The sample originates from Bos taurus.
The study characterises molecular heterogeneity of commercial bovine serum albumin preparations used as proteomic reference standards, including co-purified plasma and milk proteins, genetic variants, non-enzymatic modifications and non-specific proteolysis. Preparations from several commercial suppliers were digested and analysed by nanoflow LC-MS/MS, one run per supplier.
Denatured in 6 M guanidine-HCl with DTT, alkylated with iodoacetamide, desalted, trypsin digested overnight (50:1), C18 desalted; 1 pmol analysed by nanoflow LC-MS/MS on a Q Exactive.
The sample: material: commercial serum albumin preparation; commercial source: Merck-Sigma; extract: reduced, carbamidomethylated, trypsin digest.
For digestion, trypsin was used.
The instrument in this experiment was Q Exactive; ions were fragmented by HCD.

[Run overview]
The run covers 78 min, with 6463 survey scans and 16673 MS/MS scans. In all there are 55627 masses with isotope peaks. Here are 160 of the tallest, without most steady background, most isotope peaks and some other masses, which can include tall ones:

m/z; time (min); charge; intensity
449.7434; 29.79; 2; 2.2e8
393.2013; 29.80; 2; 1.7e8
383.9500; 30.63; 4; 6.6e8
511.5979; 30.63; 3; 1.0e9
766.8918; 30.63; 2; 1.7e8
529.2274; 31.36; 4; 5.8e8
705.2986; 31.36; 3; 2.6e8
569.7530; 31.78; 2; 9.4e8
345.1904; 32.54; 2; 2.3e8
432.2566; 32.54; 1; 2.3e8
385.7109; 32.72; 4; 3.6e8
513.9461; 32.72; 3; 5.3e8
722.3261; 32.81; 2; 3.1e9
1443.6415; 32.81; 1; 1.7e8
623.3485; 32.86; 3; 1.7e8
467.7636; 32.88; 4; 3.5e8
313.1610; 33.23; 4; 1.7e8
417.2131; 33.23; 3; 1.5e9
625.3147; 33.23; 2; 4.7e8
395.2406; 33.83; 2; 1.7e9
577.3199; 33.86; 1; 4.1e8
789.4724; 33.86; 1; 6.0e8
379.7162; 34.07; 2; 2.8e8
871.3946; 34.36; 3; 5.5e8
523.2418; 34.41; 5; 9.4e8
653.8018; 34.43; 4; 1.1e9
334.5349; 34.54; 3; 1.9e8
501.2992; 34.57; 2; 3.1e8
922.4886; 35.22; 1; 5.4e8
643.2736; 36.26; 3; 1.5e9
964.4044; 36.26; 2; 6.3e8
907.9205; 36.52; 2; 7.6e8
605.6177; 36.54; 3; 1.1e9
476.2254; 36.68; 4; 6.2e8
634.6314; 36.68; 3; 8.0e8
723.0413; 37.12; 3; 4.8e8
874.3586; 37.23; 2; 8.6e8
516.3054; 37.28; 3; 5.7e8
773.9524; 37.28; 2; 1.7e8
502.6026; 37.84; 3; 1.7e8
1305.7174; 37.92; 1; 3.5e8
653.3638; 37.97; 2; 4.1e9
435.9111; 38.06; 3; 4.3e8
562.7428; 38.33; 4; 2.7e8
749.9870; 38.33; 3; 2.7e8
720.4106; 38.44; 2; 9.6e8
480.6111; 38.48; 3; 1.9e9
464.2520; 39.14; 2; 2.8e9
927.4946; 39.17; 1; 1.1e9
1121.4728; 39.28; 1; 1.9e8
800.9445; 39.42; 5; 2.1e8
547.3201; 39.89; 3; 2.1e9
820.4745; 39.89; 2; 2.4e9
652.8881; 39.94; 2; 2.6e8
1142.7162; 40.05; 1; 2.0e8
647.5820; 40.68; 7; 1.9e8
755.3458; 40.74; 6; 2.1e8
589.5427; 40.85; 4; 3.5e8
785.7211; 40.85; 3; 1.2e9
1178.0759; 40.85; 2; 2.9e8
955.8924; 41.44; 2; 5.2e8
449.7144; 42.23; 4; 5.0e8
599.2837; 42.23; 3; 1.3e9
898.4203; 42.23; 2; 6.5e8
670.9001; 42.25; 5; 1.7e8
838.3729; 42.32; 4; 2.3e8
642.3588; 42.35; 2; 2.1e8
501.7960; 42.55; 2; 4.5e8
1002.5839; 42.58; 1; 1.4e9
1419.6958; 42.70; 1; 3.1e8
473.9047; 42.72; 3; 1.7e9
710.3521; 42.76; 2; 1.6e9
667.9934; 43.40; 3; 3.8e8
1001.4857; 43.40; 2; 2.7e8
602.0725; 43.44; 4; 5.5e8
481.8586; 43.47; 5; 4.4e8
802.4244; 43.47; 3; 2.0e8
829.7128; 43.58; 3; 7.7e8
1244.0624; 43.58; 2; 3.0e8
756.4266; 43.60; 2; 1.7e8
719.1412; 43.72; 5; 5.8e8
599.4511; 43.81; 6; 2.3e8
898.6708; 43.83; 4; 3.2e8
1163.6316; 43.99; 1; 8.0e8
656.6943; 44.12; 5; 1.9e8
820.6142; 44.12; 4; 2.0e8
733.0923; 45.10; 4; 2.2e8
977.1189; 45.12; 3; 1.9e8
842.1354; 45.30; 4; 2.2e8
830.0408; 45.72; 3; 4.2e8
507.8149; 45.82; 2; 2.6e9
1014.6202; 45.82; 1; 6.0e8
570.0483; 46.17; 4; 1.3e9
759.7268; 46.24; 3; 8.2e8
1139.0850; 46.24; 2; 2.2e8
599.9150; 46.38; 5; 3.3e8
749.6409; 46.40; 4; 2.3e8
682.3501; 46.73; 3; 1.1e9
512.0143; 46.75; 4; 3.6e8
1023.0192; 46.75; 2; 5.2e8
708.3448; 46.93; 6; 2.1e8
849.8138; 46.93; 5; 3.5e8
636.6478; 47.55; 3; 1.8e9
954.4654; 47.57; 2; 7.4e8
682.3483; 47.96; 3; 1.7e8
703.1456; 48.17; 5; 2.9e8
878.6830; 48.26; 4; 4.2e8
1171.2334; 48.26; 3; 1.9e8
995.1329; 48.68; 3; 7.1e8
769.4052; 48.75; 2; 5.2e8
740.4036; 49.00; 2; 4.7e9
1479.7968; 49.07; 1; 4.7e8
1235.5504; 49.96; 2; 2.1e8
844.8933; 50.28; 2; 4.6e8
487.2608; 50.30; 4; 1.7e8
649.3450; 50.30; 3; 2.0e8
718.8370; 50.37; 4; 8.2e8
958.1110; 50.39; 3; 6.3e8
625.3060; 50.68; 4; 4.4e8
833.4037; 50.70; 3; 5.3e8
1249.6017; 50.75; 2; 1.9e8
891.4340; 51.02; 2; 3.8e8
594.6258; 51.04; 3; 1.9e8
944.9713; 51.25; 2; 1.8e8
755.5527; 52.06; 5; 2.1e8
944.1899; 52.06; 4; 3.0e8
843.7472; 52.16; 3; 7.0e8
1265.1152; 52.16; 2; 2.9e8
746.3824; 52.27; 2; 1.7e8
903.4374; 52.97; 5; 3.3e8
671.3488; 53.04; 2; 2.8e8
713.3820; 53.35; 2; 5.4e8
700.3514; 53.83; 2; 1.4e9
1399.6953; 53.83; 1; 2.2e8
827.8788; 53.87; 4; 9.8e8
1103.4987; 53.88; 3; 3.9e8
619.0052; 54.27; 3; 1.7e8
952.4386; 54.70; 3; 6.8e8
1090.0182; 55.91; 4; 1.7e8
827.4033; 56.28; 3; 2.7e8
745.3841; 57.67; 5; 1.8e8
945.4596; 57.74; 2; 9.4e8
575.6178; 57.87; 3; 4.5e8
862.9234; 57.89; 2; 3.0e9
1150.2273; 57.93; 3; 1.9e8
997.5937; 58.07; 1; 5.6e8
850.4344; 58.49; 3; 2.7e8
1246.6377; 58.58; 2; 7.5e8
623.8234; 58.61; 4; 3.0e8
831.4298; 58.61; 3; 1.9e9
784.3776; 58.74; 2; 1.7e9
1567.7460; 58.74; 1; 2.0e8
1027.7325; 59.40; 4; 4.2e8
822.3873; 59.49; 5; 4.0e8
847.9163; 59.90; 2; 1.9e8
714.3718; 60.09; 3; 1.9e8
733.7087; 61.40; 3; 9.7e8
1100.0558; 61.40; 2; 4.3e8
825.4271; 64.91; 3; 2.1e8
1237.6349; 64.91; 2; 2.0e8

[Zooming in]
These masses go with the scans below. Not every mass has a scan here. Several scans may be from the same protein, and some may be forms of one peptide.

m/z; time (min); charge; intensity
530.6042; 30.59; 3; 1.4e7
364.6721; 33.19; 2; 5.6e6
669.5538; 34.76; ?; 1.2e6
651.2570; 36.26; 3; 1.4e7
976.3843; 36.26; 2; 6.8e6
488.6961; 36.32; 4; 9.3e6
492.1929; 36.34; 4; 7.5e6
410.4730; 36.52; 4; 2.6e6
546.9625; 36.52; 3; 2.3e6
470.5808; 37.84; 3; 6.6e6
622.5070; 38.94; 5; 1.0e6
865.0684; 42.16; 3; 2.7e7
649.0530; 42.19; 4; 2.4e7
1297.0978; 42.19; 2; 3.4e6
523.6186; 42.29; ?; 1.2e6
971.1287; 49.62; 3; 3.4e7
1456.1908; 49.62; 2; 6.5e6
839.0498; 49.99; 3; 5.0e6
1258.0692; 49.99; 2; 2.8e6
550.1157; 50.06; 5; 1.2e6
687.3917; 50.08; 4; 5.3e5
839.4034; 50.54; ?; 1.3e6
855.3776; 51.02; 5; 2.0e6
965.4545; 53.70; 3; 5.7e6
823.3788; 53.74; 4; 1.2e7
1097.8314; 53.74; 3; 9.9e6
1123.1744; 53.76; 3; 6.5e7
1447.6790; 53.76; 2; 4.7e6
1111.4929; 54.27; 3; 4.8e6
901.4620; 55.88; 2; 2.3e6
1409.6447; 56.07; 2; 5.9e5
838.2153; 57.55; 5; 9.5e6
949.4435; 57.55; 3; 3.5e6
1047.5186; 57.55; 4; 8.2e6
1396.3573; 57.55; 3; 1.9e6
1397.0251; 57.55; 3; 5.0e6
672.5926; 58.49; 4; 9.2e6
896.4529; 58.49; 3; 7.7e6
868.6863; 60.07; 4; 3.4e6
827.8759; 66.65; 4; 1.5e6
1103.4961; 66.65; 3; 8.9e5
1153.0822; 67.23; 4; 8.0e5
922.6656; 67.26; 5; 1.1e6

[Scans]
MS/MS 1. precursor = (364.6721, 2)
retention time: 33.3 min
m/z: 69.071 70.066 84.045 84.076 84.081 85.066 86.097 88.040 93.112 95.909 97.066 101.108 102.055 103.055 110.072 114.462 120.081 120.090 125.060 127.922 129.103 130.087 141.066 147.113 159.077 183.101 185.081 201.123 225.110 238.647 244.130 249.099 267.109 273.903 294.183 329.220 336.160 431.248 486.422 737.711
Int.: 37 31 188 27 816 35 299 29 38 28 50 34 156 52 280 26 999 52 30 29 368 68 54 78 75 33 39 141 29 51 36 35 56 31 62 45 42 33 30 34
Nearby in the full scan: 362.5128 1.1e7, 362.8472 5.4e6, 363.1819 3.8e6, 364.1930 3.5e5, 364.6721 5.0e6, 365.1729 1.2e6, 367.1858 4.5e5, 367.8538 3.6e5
Peak labels:
147.11: y1 +K
129.10: y1-H2O
130.09: y1-NH3
244.13: y3-NH3
84.05: Q-NH3 immonium
84.08: K-NH3 immonium
88.04: D immonium
101.11: K immonium
110.07: H immonium
Ranking:
#1 SDQHGGK: 60%
Protein: BICRA like chromatin remodeling complex associated protein (BICRAL, E1BMP4), if the peptide is right

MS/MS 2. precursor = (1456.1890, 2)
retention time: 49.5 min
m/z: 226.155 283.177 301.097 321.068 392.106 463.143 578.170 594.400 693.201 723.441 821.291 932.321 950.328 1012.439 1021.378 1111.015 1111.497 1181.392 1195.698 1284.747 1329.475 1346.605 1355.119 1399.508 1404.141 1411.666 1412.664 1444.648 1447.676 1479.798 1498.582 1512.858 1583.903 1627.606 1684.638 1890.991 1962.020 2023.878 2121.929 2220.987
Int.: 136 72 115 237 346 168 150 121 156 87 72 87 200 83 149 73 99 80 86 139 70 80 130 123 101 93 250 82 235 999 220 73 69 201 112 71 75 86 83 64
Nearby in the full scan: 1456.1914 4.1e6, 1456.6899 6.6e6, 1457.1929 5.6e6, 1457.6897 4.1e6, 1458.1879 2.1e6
Peak labels:
1284.75: y13
1512.86: y15 +VE
1583.90: y16 +A
1890.99: y18 +C(cam)F
1962.02: y19 +A
321.07: b2 +C(cam)C(cam)
392.11: b3 +A
463.14: b4 +A
578.17: b5 +D
693.20: b6 +D
821.29: b7 +K
950.33: b8 +E
1021.38: b9 +A
1181.39: b10 +C(cam)
1399.51: b12 +FA
1498.58: b13 +V
1627.61: b14 +E
1684.64: b15 +G
2121.93: b19
2220.99: b20 +V
1111.02: b20++
1355.12: b25++
1411.67: b26++ +L
932.32: b8-H2O
1346.61: b25-NH3++
1447.68: parent-NH3++
226.16: internal PK
283.18: internal GPK
Ranking:
#1 C(cam)C(cam)AADDKEAC(cam)FAVEGPKLVVSTQTALA: 99%
Protein: Albumin (ALB, P02769)

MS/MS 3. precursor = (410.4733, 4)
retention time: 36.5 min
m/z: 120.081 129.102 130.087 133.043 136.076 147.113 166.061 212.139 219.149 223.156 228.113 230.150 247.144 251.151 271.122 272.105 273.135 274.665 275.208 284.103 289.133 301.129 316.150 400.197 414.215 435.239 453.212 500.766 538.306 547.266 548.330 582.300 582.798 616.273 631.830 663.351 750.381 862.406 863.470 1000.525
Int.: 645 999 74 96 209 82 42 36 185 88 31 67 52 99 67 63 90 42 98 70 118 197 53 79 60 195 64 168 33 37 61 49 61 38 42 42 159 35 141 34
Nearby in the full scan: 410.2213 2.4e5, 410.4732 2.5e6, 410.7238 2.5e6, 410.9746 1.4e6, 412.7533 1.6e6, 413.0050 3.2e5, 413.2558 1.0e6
Peak labels:
147.11: y1 +K
275.21: y2 +K
435.24: y3 +C(cam)
274.67: y4++ +L
663.35: y5 +D
750.38: y6 +S
863.47: y7 +L
1000.53: y8 +H
500.77: y8++
582.30: y9++ +Y
631.83: y10++ +V
230.15: b2 +TK
129.10: y1-H2O
130.09: y1-NH3
212.14: b2-H2O
219.15: internal FV-CO
223.16: internal HL-CO
247.14: internal FV
251.15: internal HL
273.14: internal YH-CO
289.13: internal C(cam)K
301.13: internal YH
316.15: internal LSD
400.20: internal VYH
414.22: internal YHL
453.21: internal HLSD
538.31: internal KFVY
547.27: internal FVYH
120.08: F immonium
133.04: C(cam) immonium
136.08: Y immonium
582.80: y9++ iso1
Ranking:
#1 TKFVYHLSDLC(cam)KK: 99%
Protein: Joining chain of multimeric IgA and IgM (JCHAIN, A0AAA9SFD8)

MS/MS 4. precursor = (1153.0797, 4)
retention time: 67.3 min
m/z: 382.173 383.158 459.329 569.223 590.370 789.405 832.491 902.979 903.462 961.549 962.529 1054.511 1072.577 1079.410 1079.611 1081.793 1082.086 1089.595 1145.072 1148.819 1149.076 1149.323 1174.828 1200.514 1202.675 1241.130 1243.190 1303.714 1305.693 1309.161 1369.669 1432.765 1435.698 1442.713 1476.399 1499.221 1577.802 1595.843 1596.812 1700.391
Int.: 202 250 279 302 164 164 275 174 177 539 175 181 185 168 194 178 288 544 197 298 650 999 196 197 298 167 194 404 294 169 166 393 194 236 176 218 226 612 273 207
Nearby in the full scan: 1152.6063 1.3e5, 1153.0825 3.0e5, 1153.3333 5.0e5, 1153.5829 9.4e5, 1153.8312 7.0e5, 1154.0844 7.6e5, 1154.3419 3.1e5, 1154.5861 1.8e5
Peak labels:
459.33: y4
590.37: y5 +M
832.49: y7 +EL
961.55: y8 +E
1089.60: y9 +Q
1202.68: y10 +L
1303.71: y11 +T
1432.77: y12 +E
1595.84: y13 +Y
1072.58: y9-NH3
1442.71: y24-NH3++
382.17: b4-H2O
383.16: b4-NH3
569.22: b6-NH3
1577.80: b15-NH3
789.41: b15-NH3++
902.98: b17-NH3++
1369.67: b25-NH3++
1499.22: b27-NH3++
1148.82: parent-NH3++++
1149.08: parent-NH3++++ iso1
1149.32: parent-NH3++++ iso2
Ranking:
#1 QGVDADINGLRQVLDNLTMEKSDLEMQYETLQEELMALKK: 60%
Protein: Keratin, type I cytoskeletal 9 (KRT9, P35527, Homo sapiens) (or a close relative), a common contaminant, if the peptide is right

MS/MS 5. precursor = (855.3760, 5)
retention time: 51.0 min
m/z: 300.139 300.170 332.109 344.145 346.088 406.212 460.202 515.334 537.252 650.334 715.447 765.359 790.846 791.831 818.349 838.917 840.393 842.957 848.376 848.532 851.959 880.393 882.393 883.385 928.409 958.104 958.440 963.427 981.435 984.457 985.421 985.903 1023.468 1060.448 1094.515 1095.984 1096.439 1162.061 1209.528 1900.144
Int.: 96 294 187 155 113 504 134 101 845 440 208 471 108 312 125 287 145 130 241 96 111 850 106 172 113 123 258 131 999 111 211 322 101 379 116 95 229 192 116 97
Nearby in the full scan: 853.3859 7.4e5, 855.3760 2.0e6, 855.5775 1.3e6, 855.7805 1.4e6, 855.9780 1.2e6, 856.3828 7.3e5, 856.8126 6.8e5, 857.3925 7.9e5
Peak labels:
406.21: y3 +C(cam)VK
537.25: y4 +M
650.33: y5 +I
765.36: y6 +D
880.39: y7 +D
981.44: y8 +T
1094.52: y9 +L
1209.53: y10 +D
300.17: b2 +IW
460.20: b3 +C(cam)
818.35: b6 +KDD
1060.45: b8 +QN
791.83: b13++
848.38: b14++ +I
928.41: b15++ +C(cam)
985.42: b16++ +N
963.43: y8-H2O
332.11: internal TDD
344.15: internal LDD
346.09: internal DDD
Ranking:
#1 IWC(cam)KDDQNPHSSNIC(cam)NISC(cam)DKFLDDDLTDDIMC(cam)VK as its M+1 isotope: 65%
#2 IWC(cam)KDDQNPHSSNIC(cam)N(deam)ISC(cam)DKFLDDDLTDDIMC(cam)VK: 25%
A deamidated peptide is hard to tell from a heavier isotope of the unmodified one.
Protein: Alpha-lactalbumin (LALBA, P00711)

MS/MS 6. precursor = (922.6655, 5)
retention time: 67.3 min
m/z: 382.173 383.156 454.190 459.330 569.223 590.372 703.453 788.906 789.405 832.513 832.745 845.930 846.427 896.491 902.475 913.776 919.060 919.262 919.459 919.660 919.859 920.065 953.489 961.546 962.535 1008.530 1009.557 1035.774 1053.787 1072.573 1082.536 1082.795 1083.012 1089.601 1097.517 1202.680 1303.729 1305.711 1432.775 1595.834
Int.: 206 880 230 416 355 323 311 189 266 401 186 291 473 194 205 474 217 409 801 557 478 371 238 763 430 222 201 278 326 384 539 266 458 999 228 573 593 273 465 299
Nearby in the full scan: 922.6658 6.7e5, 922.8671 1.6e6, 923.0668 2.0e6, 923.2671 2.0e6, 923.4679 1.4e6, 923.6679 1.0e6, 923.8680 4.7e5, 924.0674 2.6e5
Peak labels:
459.33: y4
590.37: y5 +M
703.45: y6 +L
961.55: y8 +EE
1089.60: y9 +Q
1202.68: y10 +L
1303.73: y11 +T
1432.78: y12 +E
1595.83: y13 +Y
1072.57: y9-NH3
919.46: y15-NH3++
382.17: b4-H2O
383.16: b4-NH3
454.19: b5-NH3
569.22: b6-NH3
788.91: b15-H2O++
789.41: b15-NH3++
845.93: b16-H2O++
846.43: b16-NH3++
902.48: b17-H2O++
953.49: b18-NH3++
919.06: parent-H2O^5
919.26: parent-NH3^5
Ranking:
#1 QGVDADINGLRQVLDNLTMEKSDLEMQYETLQEELMALKK: 60%
Protein: Keratin, type I cytoskeletal 9 (KRT9, P35527, Homo sapiens) (or a close relative), a common contaminant, if the peptide is right

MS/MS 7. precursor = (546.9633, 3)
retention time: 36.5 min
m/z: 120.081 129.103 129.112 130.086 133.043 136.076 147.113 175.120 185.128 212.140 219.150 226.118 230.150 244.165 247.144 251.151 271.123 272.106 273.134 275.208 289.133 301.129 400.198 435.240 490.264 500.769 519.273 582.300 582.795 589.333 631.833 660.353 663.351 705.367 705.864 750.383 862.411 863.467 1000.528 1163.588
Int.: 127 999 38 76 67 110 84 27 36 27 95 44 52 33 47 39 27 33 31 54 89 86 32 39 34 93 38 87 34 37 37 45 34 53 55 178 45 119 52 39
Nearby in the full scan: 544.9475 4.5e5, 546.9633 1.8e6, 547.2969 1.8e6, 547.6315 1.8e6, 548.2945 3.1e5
The same neutral mass as scan 3, at another charge and at about the same time. Shared peaks include that scan's y3, y5, y6, y7, y8, y8++, y9++ and y10++.
Peak labels:
147.11: y1 +K
275.21: y2 +K
435.24: y3 +C(cam)
663.35: y5 +DL
750.38: y6 +S
863.47: y7 +L
1000.53: y8 +H
500.77: y8++
1163.59: y9 +Y
582.30: y9++
631.83: y10++ +V
705.37: y11++ +F
230.15: b2 +TK
129.10: y1-H2O
130.09: y1-NH3
212.14: b2-H2O
400.20: internal VYH
120.08: F immonium
133.04: C(cam) immonium
136.08: Y immonium
705.86: y11++ iso1
Ranking:
#1 TKFVYHLSDLC(cam)KK: 99%
Protein: Joining chain of multimeric IgA and IgM (JCHAIN, A0AAA9SFD8)

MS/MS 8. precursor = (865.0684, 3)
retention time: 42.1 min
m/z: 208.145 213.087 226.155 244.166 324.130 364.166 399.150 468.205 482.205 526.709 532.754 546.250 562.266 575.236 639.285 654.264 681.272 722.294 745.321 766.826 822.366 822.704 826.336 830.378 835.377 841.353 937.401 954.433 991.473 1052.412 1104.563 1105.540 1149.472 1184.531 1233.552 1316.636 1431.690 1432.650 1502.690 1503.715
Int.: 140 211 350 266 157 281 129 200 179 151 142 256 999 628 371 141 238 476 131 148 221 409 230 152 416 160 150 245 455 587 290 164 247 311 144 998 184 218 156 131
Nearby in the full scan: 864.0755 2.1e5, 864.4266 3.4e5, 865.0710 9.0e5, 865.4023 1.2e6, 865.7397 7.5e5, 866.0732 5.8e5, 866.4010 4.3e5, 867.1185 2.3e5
Peak labels:
364.17: y3 +GC(cam)K
562.27: y5 +PT
722.29: y6 +C(cam)
835.38: y7 +L
991.47: y9 +GV
1104.56: y10 +L
1316.64: y12 +PD
1502.69: y14 +AD
1184.53: y22++
822.37: y23+++ +P
226.16: b2 +KP
841.35: b8
954.43: b9 +L
546.25: b10++ +H
639.29: b12++ +AD
745.32: b14++ +PD
830.38: b16++ +LG
208.15: b2-H2O
937.40: b9-NH3
213.09: internal PD
324.13: internal HAD
399.15: internal PDAD
468.21: internal GC(cam)LH
822.70: y23+++ iso1
Ranking:
#1 KPPDADGC(cam)LHADPDLGVLC(cam)PTGC(cam)K: 98%
Protein: Fibrinogen beta chain (FGB, P02676)

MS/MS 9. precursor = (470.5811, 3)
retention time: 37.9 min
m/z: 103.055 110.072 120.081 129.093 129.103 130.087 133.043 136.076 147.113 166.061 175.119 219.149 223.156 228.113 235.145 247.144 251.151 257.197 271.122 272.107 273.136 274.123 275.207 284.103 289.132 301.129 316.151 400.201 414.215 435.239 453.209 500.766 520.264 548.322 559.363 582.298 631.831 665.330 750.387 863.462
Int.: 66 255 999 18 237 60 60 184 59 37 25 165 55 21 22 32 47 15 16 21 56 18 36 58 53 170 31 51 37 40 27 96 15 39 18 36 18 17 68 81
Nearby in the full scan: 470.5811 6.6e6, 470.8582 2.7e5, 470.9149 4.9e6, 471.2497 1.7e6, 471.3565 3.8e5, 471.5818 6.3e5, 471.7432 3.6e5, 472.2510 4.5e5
Compared with scan 3, the neutral mass is about 229.14 Da lighter. Shared peaks include that scan's y1, y2, y3, y6, y7, y8++, y9++ and y10++.
Peak labels:
147.11: y1 +K
275.21: y2 +K
435.24: y3 +C(cam)
548.32: y4 +L
750.39: y6 +SD
863.46: y7 +L
500.77: y8++ +H
582.30: y9++ +Y
631.83: y10++ +V
247.14: b2 +FV
129.10: y1-H2O
130.09: y1-NH3
257.20: y2-H2O
219.15: a2
223.16: internal HL-CO
251.15: internal HL
273.14: internal YH-CO
274.12: internal LC(cam)
289.13: internal C(cam)K
301.13: internal YH
316.15: internal LSD
414.22: internal YHL
453.21: internal HLSD
110.07: H immonium
120.08: F immonium
133.04: C(cam) immonium
136.08: Y immonium
Ranking:
#1 FVYHLSDLC(cam)KK: 99%
Protein: Joining chain of multimeric IgA and IgM (JCHAIN, A0AAA9SFD8)

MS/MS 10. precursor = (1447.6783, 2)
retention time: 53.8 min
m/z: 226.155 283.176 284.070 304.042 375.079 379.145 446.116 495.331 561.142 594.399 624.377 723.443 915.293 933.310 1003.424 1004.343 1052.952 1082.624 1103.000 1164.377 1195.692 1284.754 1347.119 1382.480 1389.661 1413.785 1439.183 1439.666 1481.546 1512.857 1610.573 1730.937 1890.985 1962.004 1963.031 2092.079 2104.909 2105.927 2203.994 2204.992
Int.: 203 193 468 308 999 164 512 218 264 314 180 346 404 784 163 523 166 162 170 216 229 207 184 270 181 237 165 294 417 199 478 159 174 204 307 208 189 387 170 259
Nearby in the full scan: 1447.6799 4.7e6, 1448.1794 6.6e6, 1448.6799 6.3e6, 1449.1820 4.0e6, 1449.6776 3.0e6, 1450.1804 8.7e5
Against scan 2, this peptide measures about 17.02 Da lighter. The peaks in common include scan 2's y13, y15, y18 and y19. Shifted by that mass: scan 2's b2 to 304.04, b3 to 375.08, b4 to 446.12, b5 to 561.14, b8 to 933.31.
Peak labels:
1284.75: y13
1413.79: y14 +E
1512.86: y15 +V
1890.99: y18 +C(cam)FA
1962.00: y19 +A
304.04: b2 +C(pyrocam)C(cam)
375.08: b3 +A
446.12: b4 +A
561.14: b5 +D
933.31: b8 +DKE
1004.34: b9 +A
1164.38: b10 +C(cam)
1382.48: b12 +FA
1481.55: b13 +V
1610.57: b14 +E
1003.42: b18++
2104.91: b19 +V
1052.95: b19++
2203.99: b20 +V
915.29: b8-H2O
226.16: internal PK
283.18: internal GPK
379.15: internal AC(cam)F
2105.93: b19 iso1
2204.99: b20 iso1
Ranking:
#1 C(pyrocam)C(cam)AADDKEAC(cam)FAVEGPKLVVSTQTALA: 90%
Protein: Albumin (ALB, P02769)

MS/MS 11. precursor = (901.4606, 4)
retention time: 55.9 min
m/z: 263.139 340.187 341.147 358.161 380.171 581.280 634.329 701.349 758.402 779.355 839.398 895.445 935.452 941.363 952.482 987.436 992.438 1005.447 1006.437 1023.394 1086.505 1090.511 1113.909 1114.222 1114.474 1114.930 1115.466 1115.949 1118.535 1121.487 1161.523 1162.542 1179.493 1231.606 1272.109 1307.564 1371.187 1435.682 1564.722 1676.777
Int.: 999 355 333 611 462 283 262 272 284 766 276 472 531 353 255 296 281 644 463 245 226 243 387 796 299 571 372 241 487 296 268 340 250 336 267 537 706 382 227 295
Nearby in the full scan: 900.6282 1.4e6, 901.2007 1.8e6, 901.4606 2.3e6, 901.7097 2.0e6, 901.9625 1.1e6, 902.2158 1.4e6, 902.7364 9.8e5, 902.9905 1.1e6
Peak labels:
634.33: y5
992.44: y8 +NDE
1121.49: y9 +E
1307.56: y10 +W
1435.68: y11 +K
1676.78: y13 +LQ
895.45: y14++ +L
1272.11: y21++
1371.19: y23++ +PT
1113.91: y28+++
263.14: b2 +VY
358.16: internal VEE
Ranking:
#1 VYVEELKPTPEGDLEILLQKWENDEC(cam)AQKK as its M+1 isotope: 85%
Protein: a variant or close relative of Beta-lactoglobulin (LGB, P02754)

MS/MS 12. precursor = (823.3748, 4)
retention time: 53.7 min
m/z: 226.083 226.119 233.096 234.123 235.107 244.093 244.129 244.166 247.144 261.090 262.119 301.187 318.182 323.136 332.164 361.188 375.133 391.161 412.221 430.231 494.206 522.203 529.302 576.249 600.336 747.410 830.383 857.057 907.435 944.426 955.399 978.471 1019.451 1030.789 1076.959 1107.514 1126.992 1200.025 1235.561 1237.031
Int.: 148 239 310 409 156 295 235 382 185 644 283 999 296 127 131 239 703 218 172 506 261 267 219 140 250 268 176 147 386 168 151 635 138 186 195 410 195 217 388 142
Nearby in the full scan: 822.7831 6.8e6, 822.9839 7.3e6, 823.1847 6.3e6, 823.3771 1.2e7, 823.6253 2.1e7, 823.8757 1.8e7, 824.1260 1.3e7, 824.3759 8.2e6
Peak labels:
244.17: y2 +PK
301.19: y3 +G
430.23: y4 +E
529.30: y5 +V
600.34: y6 +A
747.41: y7 +F
907.44: y8 +C(cam)
978.47: y9 +A
1107.51: y10 +E
955.40: y17++
1019.45: y18++ +K
1076.96: y19++ +D
1200.03: y21++ +FV
857.06: y23+++ +VA
1030.79: y27+++
332.16: b3 +TVM
412.22: y4-H2O
226.08: internal EN-H2O
226.12: internal D(-h2o)K
233.10: internal ME-CO
234.12: internal NF-CO
244.09: internal EN
244.13: internal DK
247.14: internal FV
261.09: internal ME
262.12: internal NF
318.18: internal FVA
361.19: internal NFV
375.13: internal MEN
391.16: internal ENF
522.20: internal MENF
Ranking:
#1 TVMENFVAFVDKC(cam)C(cam)AADD(-h2o)KEAC(cam)FAVEGPK: 40%
#2 TVMENFVAFVDKC(cam)C(cam)AAD(-h2o)DKEAC(cam)FAVEGPK: 40%
These differ only in where the modification sits.
Protein: Albumin (ALB, P02769)

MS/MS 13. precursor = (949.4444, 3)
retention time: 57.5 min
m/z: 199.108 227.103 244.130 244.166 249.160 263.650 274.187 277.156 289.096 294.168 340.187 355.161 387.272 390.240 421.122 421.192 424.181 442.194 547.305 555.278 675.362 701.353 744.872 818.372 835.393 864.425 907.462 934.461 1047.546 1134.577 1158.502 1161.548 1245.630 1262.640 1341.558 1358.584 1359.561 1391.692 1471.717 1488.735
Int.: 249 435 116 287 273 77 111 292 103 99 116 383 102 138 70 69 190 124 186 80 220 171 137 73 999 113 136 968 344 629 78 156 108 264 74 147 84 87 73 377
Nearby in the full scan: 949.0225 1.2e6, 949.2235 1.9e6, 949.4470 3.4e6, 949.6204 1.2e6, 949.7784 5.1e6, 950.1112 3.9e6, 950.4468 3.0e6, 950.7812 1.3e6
Peak labels:
274.19: y2 +VR
387.27: y3 +L
547.31: y4 +C(cam)
675.36: y5 +Q
835.39: y6 +C(cam)
934.46: y7 +V
1047.55: y8 +L
1134.58: y9 +S
1262.64: y10 +Q
1391.69: y11 +E
1488.74: y12 +P
744.87: y12++
277.16: b2 +YL
390.24: b3 +L
1158.50: b9
1358.58: b11 +AE
818.37: y6-NH3
1471.72: y12-NH3
1341.56: b11-NH3
249.16: a2
199.11: internal EP-CO
227.10: internal EP
289.10: internal C(cam)Q
355.16: internal PEQ
421.12: internal C(cam)ME
421.19: internal LFC(cam)
442.19: internal PEQS
555.28: internal PEQSL
Ranking:
#1 YLLFC(cam)MENSAEPEQSLVC(cam)QC(cam)LVR: 99%
Protein: a variant or close relative of Beta-lactoglobulin (LGB, P02754)

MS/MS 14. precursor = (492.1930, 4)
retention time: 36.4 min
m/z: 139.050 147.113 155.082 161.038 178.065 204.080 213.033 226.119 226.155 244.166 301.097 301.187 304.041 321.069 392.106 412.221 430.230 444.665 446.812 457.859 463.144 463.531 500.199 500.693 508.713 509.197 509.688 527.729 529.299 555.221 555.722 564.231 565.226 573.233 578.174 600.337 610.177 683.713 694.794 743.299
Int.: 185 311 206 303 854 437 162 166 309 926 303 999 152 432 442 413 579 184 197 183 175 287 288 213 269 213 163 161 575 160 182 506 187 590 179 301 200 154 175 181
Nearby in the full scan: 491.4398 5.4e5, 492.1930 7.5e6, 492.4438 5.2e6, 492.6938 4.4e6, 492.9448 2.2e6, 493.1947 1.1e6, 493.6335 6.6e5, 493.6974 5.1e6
Peak labels: -
Ranking: unknown

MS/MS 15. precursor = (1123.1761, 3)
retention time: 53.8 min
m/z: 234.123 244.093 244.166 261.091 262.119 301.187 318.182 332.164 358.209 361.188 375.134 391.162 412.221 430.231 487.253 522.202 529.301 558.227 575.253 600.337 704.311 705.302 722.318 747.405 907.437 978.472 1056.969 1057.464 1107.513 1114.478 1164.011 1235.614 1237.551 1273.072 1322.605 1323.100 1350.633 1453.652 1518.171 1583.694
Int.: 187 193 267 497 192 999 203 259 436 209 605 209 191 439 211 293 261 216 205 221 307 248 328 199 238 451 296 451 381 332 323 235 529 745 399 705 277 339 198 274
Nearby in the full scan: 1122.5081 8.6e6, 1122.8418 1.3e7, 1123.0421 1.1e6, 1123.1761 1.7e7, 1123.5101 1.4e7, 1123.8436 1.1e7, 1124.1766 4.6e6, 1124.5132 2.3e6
Peak labels:
244.17: y2 +PK
301.19: y3 +G
430.23: y4 +E
529.30: y5 +V
600.34: y6 +A
747.41: y7 +F
907.44: y8 +C(cam)
978.47: y9 +A
1107.51: y10 +E
1235.61: y11 +K
1350.63: y12 +D
412.22: y4-H2O
1583.69: b13-NH3
318.18: internal FVA
361.19: internal NFV
391.16: internal ENF
Ranking:
#1 TVM(ox)ENFVAFVDK(carb)C(cam)C(cam)AADDKEAC(cam)FAVEGPK: 15%
#2 (carb)-TVM(ox)ENFVAFVDKC(cam)C(cam)AADDKEAC(cam)FAVEGPK: 5%
These differ only in where the modification sits.
Protein: Albumin (ALB, P02769), if the peptide is right

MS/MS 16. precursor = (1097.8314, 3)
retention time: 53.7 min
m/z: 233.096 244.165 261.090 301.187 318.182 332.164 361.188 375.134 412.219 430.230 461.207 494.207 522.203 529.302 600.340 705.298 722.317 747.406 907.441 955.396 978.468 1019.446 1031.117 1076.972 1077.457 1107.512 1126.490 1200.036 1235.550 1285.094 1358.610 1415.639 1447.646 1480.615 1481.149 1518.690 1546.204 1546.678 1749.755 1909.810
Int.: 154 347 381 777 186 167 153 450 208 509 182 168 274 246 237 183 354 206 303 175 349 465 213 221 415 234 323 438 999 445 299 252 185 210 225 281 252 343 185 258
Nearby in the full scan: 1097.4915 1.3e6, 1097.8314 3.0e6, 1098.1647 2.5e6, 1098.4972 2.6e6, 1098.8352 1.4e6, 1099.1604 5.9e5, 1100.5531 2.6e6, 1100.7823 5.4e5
Peak labels: -
Ranking: no peptide assigned

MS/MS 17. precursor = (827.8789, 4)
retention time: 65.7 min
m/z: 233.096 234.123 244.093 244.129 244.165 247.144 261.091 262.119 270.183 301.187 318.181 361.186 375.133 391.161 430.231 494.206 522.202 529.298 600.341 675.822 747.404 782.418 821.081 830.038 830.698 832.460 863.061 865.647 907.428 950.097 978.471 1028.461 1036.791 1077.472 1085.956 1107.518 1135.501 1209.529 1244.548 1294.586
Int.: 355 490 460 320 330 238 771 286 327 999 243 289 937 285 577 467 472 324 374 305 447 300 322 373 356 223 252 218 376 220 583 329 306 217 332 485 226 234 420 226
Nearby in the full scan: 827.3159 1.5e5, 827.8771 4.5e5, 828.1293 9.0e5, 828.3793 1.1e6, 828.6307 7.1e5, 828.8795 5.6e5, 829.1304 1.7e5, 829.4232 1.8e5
Peak labels:
244.17: y2 +PK
301.19: y3 +G
430.23: y4 +E
529.30: y5 +V
600.34: y6 +A
747.40: y7 +F
907.43: y8 +C(cam)
978.47: y9 +A
1107.52: y10 +E
675.82: y12++ +DK
1028.46: y18++
1085.96: y19++ +D
1135.50: y20++ +V
1244.55: y22++ +AF
830.04: y22+++
863.06: y23+++ +V
950.10: y25+++ +NF
1036.79: y27+++ +ME
233.10: internal ME-CO
234.12: internal NF-CO
244.09: internal EN
244.13: internal DK
247.14: internal FV
261.09: internal ME
262.12: internal NF
318.18: internal FVA
361.19: internal NFV
375.13: internal MEN
391.16: internal ENF
522.20: internal MENF
Ranking:
#1 TVMENFVAFVDKC(cam)C(cam)AADDKEAC(cam)FAVEGPK: 99%
Protein: Albumin (ALB, P02769)

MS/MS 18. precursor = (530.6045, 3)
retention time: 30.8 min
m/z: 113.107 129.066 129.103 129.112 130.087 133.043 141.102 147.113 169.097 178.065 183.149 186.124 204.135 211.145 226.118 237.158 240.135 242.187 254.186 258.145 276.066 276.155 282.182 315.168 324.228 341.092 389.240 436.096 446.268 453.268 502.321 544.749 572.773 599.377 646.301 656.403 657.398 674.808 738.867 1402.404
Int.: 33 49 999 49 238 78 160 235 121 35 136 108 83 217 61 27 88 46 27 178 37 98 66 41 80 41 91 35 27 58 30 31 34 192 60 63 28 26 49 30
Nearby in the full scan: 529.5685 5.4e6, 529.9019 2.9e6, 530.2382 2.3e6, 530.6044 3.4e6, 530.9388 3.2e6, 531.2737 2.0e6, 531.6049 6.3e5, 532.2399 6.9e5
Peak labels:
147.11: y1 +K
276.16: y2 +E
389.24: y3 +L
502.32: y4 +L
599.38: y5 +P
674.81: y10++
738.87: y11++ +K
242.19: b2 +LK
544.75: b8++
129.10: y1-H2O
130.09: y1-NH3
258.15: y2-H2O
324.23: internal PLL
453.27: internal PLLE
133.04: C(cam) immonium
Ranking:
#1 LKEC(cam)C(cam)EK(carb)PLLEK: 80%
Protein: Albumin (ALB, P02768, Homo sapiens), a common contaminant, if the peptide is right

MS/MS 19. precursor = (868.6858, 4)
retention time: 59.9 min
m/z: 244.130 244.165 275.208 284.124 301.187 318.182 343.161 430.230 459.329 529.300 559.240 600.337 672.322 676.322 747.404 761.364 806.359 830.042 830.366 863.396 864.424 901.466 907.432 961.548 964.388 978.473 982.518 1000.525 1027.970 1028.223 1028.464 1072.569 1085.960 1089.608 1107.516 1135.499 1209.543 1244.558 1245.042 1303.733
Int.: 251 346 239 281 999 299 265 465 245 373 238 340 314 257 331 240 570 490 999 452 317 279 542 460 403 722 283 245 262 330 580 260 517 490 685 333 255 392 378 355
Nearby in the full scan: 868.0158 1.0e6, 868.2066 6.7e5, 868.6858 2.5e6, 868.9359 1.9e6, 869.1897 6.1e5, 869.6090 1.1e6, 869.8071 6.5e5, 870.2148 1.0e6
Peak labels:
275.21: y2 +KK
459.33: y4 +AL
961.55: y8
1089.61: y9 +Q
1303.73: y11 +TL
1072.57: y9-NH3
Ranking:
#1 QVLDNLTMEKSDLEMQYETLQEELMALKK as its M+1 isotope: 50%
#2 QVLDN(deam)LTMEKSDLEMQYETLQEELMALKK: 5%
Protein: Keratin, type I cytoskeletal 9 (KRT9, P35527, Homo sapiens) (or a close relative), a common contaminant, if the peptide is right

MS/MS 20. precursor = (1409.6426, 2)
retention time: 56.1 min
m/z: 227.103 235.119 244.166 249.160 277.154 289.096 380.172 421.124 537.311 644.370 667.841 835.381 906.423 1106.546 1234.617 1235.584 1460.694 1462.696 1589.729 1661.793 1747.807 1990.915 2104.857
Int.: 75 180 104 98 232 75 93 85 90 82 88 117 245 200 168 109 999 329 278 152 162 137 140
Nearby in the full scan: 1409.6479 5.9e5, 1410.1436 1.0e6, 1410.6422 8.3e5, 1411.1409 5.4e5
Peak labels:
835.38: y6
906.42: y7 +A
1106.55: y9 +SL
1234.62: y10 +Q
1460.69: y12 +PE
1589.73: y13 +E
1747.81: y15 +SA
1990.92: y17 +EN
277.15: b2 +YL
537.31: b4 +LF
249.16: a2
227.10: internal EP
289.10: internal C(cam)Q
421.12: internal C(cam)ME
Ranking:
#1 YLLFC(cam)MENSAEPEQSLAC(cam)QC(cam)LVR: 90%
Protein: Beta-lactoglobulin (LGB, P02754)

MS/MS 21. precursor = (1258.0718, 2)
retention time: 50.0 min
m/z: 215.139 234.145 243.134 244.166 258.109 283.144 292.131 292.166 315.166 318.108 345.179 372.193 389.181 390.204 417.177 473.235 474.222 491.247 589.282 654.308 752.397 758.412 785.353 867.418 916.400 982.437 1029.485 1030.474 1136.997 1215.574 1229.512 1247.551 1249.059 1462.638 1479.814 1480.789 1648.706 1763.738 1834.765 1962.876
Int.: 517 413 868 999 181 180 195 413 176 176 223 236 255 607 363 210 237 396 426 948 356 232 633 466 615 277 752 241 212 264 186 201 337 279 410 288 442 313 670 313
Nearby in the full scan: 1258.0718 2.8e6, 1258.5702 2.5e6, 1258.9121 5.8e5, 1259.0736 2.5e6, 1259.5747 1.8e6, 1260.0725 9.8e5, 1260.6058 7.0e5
Peak labels:
234.15: y2 +SK
491.25: y4 +QE
654.31: y5 +Y
785.35: y6 +M
916.40: y7 +M
1029.49: y8 +L
1215.57: y10 +SV
1462.64: y12 +SC(cam)
1648.71: y14 +GE
1763.74: y15 +D
1834.77: y16 +A
1962.88: y17 +K
1137.00: y19++ +FY
243.13: b2 +EL
390.20: b3 +F
752.40: b6 +YKA
867.42: b7 +D
345.18: y3-H2O
473.24: y4-H2O
474.22: y4-NH3
372.19: b3-H2O
215.14: a2
1249.06: parent-H2O++
258.11: internal QE
292.13: internal YQ
292.17: internal YK
315.17: internal KAD
Ranking:
#1 ELFYKADGESC(cam)SVLMMYQESK: 99%
Protein: Antithrombin-III (SERPINC1, P41361)

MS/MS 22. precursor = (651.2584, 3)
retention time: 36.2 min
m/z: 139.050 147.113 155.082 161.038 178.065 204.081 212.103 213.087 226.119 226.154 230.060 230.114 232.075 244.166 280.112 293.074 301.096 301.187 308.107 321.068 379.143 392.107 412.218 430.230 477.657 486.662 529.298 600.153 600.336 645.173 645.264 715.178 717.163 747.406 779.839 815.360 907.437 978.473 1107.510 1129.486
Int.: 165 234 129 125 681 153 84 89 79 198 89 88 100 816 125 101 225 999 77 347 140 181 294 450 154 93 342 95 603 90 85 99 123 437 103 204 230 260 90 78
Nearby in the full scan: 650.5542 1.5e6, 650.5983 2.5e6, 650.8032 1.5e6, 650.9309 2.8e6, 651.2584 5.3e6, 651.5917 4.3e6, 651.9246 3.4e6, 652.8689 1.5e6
Relative to scan 17, the neutral mass is about 1356.73 Da lighter. Recurring here: scan 17's y3, y4, y5, y6, y7, y8, y9 and y10.
Peak labels:
147.11: y1 +K
244.17: y2 +P
301.19: y3 +G
430.23: y4 +E
529.30: y5 +V
600.34: y6 +A
747.41: y7 +F
907.44: y8 +C(cam)
978.47: y9 +A
1107.51: y10 +E
321.07: b2 +C(cam)C(cam)
392.11: b3 +A
717.16: b6 +AD(al)D
226.15: y2-H2O
412.22: y4-H2O
293.07: a2
155.08: internal GP
204.08: internal C(cam)A-CO
232.08: internal C(cam)A
280.11: internal C(cam)F-CO
308.11: internal C(cam)F
379.14: internal AC(cam)F
Ranking:
#1 C(cam)C(cam)AADDKEAC(cam)FAVEGPK plus an aluminium ion in place of three protons (+23.958 Da), site not determined: 90%
Protein: Albumin (ALB, P02769)

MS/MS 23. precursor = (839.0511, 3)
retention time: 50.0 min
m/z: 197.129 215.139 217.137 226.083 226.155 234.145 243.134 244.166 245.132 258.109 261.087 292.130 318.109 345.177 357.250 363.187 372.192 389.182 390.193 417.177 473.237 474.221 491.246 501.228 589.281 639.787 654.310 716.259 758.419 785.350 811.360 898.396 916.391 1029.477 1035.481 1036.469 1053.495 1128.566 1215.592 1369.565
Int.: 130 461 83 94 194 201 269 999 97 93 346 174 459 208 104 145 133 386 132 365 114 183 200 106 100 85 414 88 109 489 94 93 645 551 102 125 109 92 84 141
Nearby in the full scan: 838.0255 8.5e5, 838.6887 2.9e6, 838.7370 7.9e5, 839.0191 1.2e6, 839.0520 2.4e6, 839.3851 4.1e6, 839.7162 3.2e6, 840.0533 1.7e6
Same neutral mass as scan 21, at another charge and at about the same time. Shared peaks include scan 21's b2, y2, y4, y5, y6, y7 and y8.
Peak labels:
234.15: y2 +SK
363.19: y3 +E
491.25: y4 +Q
654.31: y5 +Y
785.35: y6 +M
916.39: y7 +M
1029.48: y8 +L
243.13: b2 +EL
1053.50: b9
345.18: y3-H2O
473.24: y4-H2O
474.22: y4-NH3
372.19: b3-H2O
1035.48: b9-H2O
1036.47: b9-NH3
1369.57: b12-H2O
215.14: a2
217.14: internal LM-CO
245.13: internal LM
258.11: internal QE
292.13: internal YQ
Ranking:
#1 ELFYKADGESC(cam)SVLMMYQESK: 99%
Protein: Antithrombin-III (SERPINC1, P41361)

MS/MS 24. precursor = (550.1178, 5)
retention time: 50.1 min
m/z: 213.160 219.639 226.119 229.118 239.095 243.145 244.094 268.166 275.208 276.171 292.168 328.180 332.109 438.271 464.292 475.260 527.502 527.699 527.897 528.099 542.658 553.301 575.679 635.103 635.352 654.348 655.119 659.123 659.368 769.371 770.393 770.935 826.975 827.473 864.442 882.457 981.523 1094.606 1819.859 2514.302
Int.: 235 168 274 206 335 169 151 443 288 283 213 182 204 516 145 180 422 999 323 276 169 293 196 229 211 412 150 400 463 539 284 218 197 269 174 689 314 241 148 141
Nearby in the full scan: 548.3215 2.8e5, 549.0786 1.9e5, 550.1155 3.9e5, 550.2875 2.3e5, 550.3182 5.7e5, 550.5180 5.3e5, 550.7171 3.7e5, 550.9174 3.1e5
Peak labels:
275.21: y2 +KK
438.27: y3 +Y
219.64: y3++
553.30: y4 +D
654.35: y5 +T
769.37: y6 +D
882.46: y7 +L
981.52: y8 +V
1094.61: y9 +L
826.98: b15++
864.44: y7-H2O
268.17: internal PAV
332.11: internal DTD
827.47: b15++ iso1
Ranking:
#1 IPAVFKIDALNENKVLVLDTDYKK: 90%
Protein: Beta-lactoglobulin (LGB, P02754)

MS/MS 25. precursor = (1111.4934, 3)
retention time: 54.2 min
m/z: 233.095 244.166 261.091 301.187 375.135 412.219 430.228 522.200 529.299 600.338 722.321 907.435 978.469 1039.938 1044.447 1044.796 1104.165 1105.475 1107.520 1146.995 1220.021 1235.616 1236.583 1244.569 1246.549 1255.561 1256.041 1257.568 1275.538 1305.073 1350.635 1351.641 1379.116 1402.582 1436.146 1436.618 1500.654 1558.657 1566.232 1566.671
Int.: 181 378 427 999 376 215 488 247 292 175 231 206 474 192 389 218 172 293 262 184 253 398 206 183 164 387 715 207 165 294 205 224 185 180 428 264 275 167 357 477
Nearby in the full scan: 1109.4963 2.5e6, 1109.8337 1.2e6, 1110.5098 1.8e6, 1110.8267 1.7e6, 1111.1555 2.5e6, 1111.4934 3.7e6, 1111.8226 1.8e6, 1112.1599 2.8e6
Peak labels:
244.17: y2 +PK
301.19: y3 +G
430.23: y4 +E
529.30: y5 +V
600.34: y6 +A
907.44: y8 +C(cam)F
978.47: y9 +A
1107.52: y10 +E
1235.62: y11 +K
1350.64: y12 +D
1436.62: y25++
1566.67: y27++ +ME
722.32: b6
1402.58: b24++
412.22: y4-H2O
1105.48: parent-H2O+++
233.10: internal ME-CO
261.09: internal ME
375.14: internal MEN
522.20: internal MENF
1351.64: y12 iso1
Ranking:
#1 TVMENFVAFVDKC(cam)C(cam)AADDKEAC(cam)FAVEGPK with an aluminium ion in place of three protons (+23.958 Da) (unlocalised): 40%
Protein: Albumin (ALB, P02769), if the peptide is right

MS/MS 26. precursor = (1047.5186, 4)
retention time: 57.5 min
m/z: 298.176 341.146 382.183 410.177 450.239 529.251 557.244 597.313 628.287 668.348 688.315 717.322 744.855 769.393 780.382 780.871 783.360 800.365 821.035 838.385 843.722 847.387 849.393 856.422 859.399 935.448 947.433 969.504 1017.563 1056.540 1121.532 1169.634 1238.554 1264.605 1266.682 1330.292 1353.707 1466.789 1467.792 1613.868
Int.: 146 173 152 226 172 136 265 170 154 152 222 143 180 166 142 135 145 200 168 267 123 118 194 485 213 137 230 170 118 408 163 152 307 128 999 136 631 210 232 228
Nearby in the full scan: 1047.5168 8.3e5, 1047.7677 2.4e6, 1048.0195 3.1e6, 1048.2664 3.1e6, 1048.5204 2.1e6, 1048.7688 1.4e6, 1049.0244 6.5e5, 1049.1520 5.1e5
Peak labels:
450.24: y4
597.31: y5 +F
668.35: y6 +A
769.39: y7 +T
856.42: y8 +S
969.50: y9 +I
1056.54: y10 +S
1169.63: y11 +L
1266.68: y12 +P
1353.71: y13 +S
1466.79: y14 +L
1613.87: y15 +F
410.18: b4
557.24: b5 +F
628.29: b6 +A
800.37: b8 +TA
947.43: b9 +F
1238.55: b11 +YQ
688.32: b12++ +H
744.86: b13++ +L
780.38: b14++ +A
821.04: b22+++
382.18: a4
529.25: a5
298.18: internal LSP
1467.79: y14 iso1
Ranking:
#1 ANSHFATAFYQHLADSKNNNDNIFLSPLSISTAFAMTK: 99%
Protein: Antithrombin-III (SERPINC1, P41361)

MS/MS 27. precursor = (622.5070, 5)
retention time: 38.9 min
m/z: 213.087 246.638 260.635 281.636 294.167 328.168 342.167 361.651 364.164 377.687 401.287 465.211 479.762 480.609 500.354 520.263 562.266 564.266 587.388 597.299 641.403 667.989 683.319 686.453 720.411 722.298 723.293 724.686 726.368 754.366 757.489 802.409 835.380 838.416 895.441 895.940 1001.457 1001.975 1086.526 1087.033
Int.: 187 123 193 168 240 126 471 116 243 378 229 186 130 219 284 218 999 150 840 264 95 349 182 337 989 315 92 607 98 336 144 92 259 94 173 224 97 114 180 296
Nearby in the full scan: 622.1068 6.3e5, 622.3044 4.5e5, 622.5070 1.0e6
Peak labels:
364.16: y3 +GC(cam)K
465.21: y4 +T
562.27: y5 +P
281.64: y5++
722.30: y6 +C(cam)
361.65: y6++
835.38: y7 +L
641.40: b5
802.41: b14++
895.44: b16++ +AD
597.30: b16+++
667.99: b18+++ +PD
1086.53: b20++ +LG
724.69: b20+++
895.94: b16++ iso1
1087.03: b20++ iso1
Ranking:
#1 KVERKPPDADGC(cam)LHADPDLGVLC(cam)PTGC(cam)K as its M+3 isotope: 90%
Protein: Fibrinogen beta chain (FGB, P02676)

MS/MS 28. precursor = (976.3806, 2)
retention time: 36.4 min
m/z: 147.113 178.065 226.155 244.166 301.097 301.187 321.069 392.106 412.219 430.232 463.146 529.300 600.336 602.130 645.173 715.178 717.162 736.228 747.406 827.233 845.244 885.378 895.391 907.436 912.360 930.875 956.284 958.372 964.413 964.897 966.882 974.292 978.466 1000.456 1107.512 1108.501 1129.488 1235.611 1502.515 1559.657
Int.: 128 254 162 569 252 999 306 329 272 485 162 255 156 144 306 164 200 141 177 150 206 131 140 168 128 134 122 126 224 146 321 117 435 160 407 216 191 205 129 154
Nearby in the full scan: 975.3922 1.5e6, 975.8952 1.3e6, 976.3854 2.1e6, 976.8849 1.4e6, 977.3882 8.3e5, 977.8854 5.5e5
Same neutral mass as scan 22, in a different charge state and at about the same time. Recurring here: scan 22's y3, y4, y5, y6, y7, y8, y9 and y10.
Peak labels:
147.11: y1 +K
244.17: y2 +P
301.19: y3 +G
430.23: y4 +E
529.30: y5 +V
600.34: y6 +A
747.41: y7 +F
907.44: y8 +C(cam)
978.47: y9 +A
1107.51: y10 +E
1235.61: y11 +K
321.07: b2 +C(cam)C(cam)
392.11: b3 +A
463.15: b4 +A
602.13: b5 +D(al)
717.16: b6 +D
845.24: b7 +K
974.29: b8 +E
226.16: y2-H2O
412.22: y4-H2O
827.23: b7-H2O
956.28: b8-H2O
Ranking:
#1 C(cam)C(cam)AADDKEAC(cam)FAVEGPK plus an aluminium ion in place of three protons (+23.958 Da), site not determined: 90%
Protein: Albumin (ALB, P02769)

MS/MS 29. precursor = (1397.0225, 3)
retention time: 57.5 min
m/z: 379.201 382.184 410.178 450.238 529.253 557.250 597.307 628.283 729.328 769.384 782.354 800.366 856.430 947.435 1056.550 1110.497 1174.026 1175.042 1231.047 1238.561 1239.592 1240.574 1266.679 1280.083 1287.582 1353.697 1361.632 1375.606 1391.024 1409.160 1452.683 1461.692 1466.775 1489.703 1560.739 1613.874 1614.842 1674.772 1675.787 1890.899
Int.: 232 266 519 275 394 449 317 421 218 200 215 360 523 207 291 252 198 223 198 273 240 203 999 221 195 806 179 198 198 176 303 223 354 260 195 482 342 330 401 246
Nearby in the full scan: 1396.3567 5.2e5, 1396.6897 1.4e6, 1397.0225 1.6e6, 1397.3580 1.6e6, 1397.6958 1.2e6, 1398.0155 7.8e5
Peak labels:
379.20: y3 +MTK
450.24: y4 +A
597.31: y5 +F
769.38: y7 +TA
856.43: y8 +S
1056.55: y10 +SI
1266.68: y12 +PL
1353.70: y13 +S
1466.78: y14 +L
1613.87: y15 +F
410.18: b4
557.25: b5 +F
628.28: b6 +A
729.33: b7 +T
800.37: b8 +A
947.44: b9 +F
1110.50: b10 +Y
1238.56: b11 +Q
1375.61: b12 +H
1674.77: b15 +LAD
1174.03: b21++
1231.05: b22++ +N
1287.58: b23++ +I
782.35: b8-H2O
1409.16: b25-NH3++
1452.68: b26-NH3++
382.18: a4
529.25: a5
1675.79: b15 iso1
Ranking:
#1 ANSHFATAFYQHLADSKNNNDNIFLSPLSISTAFAMTK as its M+2 isotope: 98%
Protein: Antithrombin-III (SERPINC1, P41361)

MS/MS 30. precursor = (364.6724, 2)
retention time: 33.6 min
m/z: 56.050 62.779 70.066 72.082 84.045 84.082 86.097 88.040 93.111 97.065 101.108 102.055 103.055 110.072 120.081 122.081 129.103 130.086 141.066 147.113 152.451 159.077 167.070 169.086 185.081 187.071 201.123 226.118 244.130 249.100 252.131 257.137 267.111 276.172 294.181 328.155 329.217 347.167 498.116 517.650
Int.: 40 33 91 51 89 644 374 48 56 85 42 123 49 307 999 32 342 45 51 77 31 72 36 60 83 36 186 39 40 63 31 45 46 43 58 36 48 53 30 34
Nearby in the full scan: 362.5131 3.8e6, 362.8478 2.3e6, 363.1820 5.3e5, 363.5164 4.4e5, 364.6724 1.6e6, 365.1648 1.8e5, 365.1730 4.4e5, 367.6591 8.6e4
Peak labels:
147.11: y1 +K
129.10: y1-H2O
130.09: y1-NH3
244.13: y3-NH3
84.05: Q-NH3 immonium
84.08: K-NH3 immonium
88.04: D immonium
101.11: K immonium
110.07: H immonium
Ranking:
#1 SDQHGGK: 60%
Protein: BICRA like chromatin remodeling complex associated protein (BICRAL, E1BMP4), if the peptide is right

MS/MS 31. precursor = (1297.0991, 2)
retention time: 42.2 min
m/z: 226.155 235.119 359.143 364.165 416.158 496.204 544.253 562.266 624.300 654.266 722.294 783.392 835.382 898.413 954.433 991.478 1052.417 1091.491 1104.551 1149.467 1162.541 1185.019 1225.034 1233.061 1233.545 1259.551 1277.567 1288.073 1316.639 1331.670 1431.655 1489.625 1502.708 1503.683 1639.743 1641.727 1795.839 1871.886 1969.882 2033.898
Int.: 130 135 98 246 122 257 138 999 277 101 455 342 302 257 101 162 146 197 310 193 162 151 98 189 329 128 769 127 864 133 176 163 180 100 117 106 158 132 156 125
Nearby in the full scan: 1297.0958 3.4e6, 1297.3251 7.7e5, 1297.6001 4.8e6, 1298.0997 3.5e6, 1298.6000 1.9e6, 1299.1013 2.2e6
The same neutral mass as scan 8, in a different charge state and at about the same time. Shared peaks include scan 8's y3, y5, y6, y7, y9, y10, y12 and y14.
Peak labels:
364.17: y3 +GC(cam)K
562.27: y5 +PT
722.29: y6 +C(cam)
835.38: y7 +L
991.48: y9 +GV
1104.55: y10 +L
1316.64: y12 +PD
1431.66: y13 +D
1502.71: y14 +A
1639.74: y15 +H
1969.88: y18 +GC(cam)L
1233.06: y23++
226.16: b2 +KP
624.30: b6
954.43: b9 +GC(cam)L
1091.49: b10 +H
1162.54: b11 +A
1277.57: b12 +D
1489.63: b14 +PD
1871.89: b18
544.25: y5-H2O
1259.55: b12-H2O
1641.73: b16-H2O
1288.07: parent-H2O++
416.16: internal C(cam)PTG
496.20: internal PPDAD
Ranking:
#1 KPPDADGC(cam)LHADPDLGVLC(cam)PTGC(cam)K: 99%
Protein: Fibrinogen beta chain (FGB, P02676)

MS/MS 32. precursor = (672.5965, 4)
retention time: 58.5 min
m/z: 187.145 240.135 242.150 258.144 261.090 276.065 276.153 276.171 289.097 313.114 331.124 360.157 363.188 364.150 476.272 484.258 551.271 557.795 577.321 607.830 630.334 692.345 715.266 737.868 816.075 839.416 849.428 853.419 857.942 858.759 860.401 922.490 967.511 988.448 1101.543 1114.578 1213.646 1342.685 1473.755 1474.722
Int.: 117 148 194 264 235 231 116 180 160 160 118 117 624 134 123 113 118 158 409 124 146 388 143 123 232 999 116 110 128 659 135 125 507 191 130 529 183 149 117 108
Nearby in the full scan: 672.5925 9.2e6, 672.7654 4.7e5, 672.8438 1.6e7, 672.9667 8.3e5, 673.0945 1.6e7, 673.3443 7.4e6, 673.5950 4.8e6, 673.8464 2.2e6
Peak labels:
276.15: y2 +EK
363.19: y3 +S
476.27: y4 +I
577.32: y5 +T
692.35: y6 +D
839.42: y7 +F
967.51: y8 +K
484.26: y8++
1114.58: y9 +F
557.80: y9++
1213.65: y10 +V
1342.69: y11 +E
857.94: y14++ +QLM
816.08: y20+++
858.76: y22+++ +GA
242.15: b3 +LGA
1101.54: b10
551.27: b10++
258.14: y2-H2O
849.43: y14-NH3++
715.27: b7-NH3
261.09: internal ME
276.07: internal C(cam)D
276.17: internal FK
289.10: internal GAC(cam)
313.11: internal DNT-H2O
331.12: internal DNT
360.16: internal MEV
364.15: internal FDT
Ranking:
#1 LGAC(cam)DNTLKQLMEVFKFDTISEK: 98%
Protein: Antithrombin-III (SERPINC1, P41361) (or a close relative)

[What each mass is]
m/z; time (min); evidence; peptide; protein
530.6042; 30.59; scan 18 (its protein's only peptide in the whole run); LKEC(cam)C(cam)EK(carb)PLLEK (uncertain); ALB of Homo sapiens, a contaminant, if the peptide is right (rests on one peptide)
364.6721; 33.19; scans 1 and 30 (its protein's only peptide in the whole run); SDQHGGK (uncertain); BICRAL, if the peptide is right (rests on one peptide)
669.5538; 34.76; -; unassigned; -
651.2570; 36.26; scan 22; C(cam)C(cam)AADDKEAC(cam)FAVEGPK with an aluminium ion in place of three protons (+23.958 Da) (unlocalised); ALB
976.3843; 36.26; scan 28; C(cam)C(cam)AADDKEAC(cam)FAVEGPK and an aluminium ion in place of three protons (+23.958 Da), position not fixed by the fragments; ALB
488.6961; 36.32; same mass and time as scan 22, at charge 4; C(cam)C(cam)AADDKEAC(cam)FAVEGPK, carrying an aluminium ion in place of three protons (+23.958 Da) at an undetermined site; ALB
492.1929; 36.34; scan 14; unassigned; -
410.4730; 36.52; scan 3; TKFVYHLSDLC(cam)KK; JCHAIN
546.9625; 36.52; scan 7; TKFVYHLSDLC(cam)KK; JCHAIN
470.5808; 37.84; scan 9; FVYHLSDLC(cam)KK; JCHAIN
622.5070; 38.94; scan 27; KVERKPPDADGC(cam)LHADPDLGVLC(cam)PTGC(cam)K as its M+3 isotope; FGB
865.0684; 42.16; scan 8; KPPDADGC(cam)LHADPDLGVLC(cam)PTGC(cam)K; FGB
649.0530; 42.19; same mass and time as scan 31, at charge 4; KPPDADGC(cam)LHADPDLGVLC(cam)PTGC(cam)K; FGB
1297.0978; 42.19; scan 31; KPPDADGC(cam)LHADPDLGVLC(cam)PTGC(cam)K; FGB
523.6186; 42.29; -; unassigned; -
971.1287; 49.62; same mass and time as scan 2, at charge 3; C(cam)C(cam)AADDKEAC(cam)FAVEGPKLVVSTQTALA; ALB
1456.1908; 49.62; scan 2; C(cam)C(cam)AADDKEAC(cam)FAVEGPKLVVSTQTALA; ALB
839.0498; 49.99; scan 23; ELFYKADGESC(cam)SVLMMYQESK; SERPINC1
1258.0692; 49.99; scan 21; ELFYKADGESC(cam)SVLMMYQESK; SERPINC1
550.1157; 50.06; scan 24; IPAVFKIDALNENKVLVLDTDYKK; LGB
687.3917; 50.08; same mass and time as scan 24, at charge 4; IPAVFKIDALNENKVLVLDTDYKK; LGB
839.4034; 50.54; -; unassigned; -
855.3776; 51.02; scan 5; IWC(cam)KDDQNPHSSNIC(cam)NISC(cam)DKFLDDDLTDDIMC(cam)VK as its M+1 isotope (uncertain); LALBA
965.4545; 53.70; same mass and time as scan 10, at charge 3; C(pyrocam)C(cam)AADDKEAC(cam)FAVEGPKLVVSTQTALA; ALB
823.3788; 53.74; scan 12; TVMENFVAFVDKC(cam)C(cam)AADD(-h2o)KEAC(cam)FAVEGPK (site uncertain); ALB
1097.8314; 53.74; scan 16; unassigned; -
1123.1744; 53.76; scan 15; TVM(ox)ENFVAFVDK(carb)C(cam)C(cam)AADDKEAC(cam)FAVEGPK (only a guess); ALB, if the peptide is right
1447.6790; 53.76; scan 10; C(pyrocam)C(cam)AADDKEAC(cam)FAVEGPKLVVSTQTALA; ALB
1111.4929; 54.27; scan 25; TVMENFVAFVDKC(cam)C(cam)AADDKEAC(cam)FAVEGPK plus an aluminium ion in place of three protons (+23.958 Da), site not determined (only a guess); ALB, if the peptide is right
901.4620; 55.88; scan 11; VYVEELKPTPEGDLEILLQKWENDEC(cam)AQKK as its M+1 isotope; a variant or close relative of LGB
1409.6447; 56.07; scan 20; YLLFC(cam)MENSAEPEQSLAC(cam)QC(cam)LVR; LGB
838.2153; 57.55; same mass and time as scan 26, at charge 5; ANSHFATAFYQHLADSKNNNDNIFLSPLSISTAFAMTK; SERPINC1
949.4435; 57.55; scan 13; YLLFC(cam)MENSAEPEQSLVC(cam)QC(cam)LVR; a variant or close relative of LGB
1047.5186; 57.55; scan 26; ANSHFATAFYQHLADSKNNNDNIFLSPLSISTAFAMTK; SERPINC1
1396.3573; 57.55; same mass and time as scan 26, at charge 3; ANSHFATAFYQHLADSKNNNDNIFLSPLSISTAFAMTK; SERPINC1
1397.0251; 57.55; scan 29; ANSHFATAFYQHLADSKNNNDNIFLSPLSISTAFAMTK as its M+2 isotope; SERPINC1
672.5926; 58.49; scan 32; LGAC(cam)DNTLKQLMEVFKFDTISEK; SERPINC1 (or a close relative)
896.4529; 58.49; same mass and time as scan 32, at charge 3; LGAC(cam)DNTLKQLMEVFKFDTISEK; SERPINC1 (or a close relative)
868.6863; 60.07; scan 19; QVLDNLTMEKSDLEMQYETLQEELMALKK as its M+1 isotope (only a guess); KRT9 of Homo sapiens (or a close relative), a contaminant, if the peptide is right
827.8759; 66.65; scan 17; TVMENFVAFVDKC(cam)C(cam)AADDKEAC(cam)FAVEGPK; ALB
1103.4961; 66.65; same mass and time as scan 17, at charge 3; TVMENFVAFVDKC(cam)C(cam)AADDKEAC(cam)FAVEGPK; ALB
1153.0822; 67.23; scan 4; QGVDADINGLRQVLDNLTMEKSDLEMQYETLQEELMALKK (uncertain); KRT9 of Homo sapiens (or a close relative), a contaminant, if the peptide is right
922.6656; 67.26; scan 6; QGVDADINGLRQVLDNLTMEKSDLEMQYETLQEELMALKK (uncertain); KRT9 of Homo sapiens (or a close relative), a contaminant, if the peptide is right

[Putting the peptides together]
- Scans 2, 10, 12, 17, 22 and 28: 3 peptides of Albumin (ALB, P02769). These scans cover residues 569-607 of its 607 residues. Scans 15 and 25 may belong here too.
- Scans 3, 7 and 9: 2 peptides of Joining chain of multimeric IgA and IgM (JCHAIN, A0AAA9SFD8). These scans cover residues 138-150 of its 214 residues.
- Scans 8, 27 and 31: 2 peptides of Fibrinogen beta chain (FGB, P02676). These scans cover residues 61-88 of its 468 residues.
- Scans 11, 13, 20 and 24: 4 peptides of Beta-lactoglobulin (LGB, P02754) or of its close relatives.
- Scans 21, 23, 26, 29 and 32: 3 peptides of Antithrombin-III (SERPINC1, P41361). These scans cover residues 87-147 and 270-290 of its 465 residues. 1 of the peptides could also come from a close relative.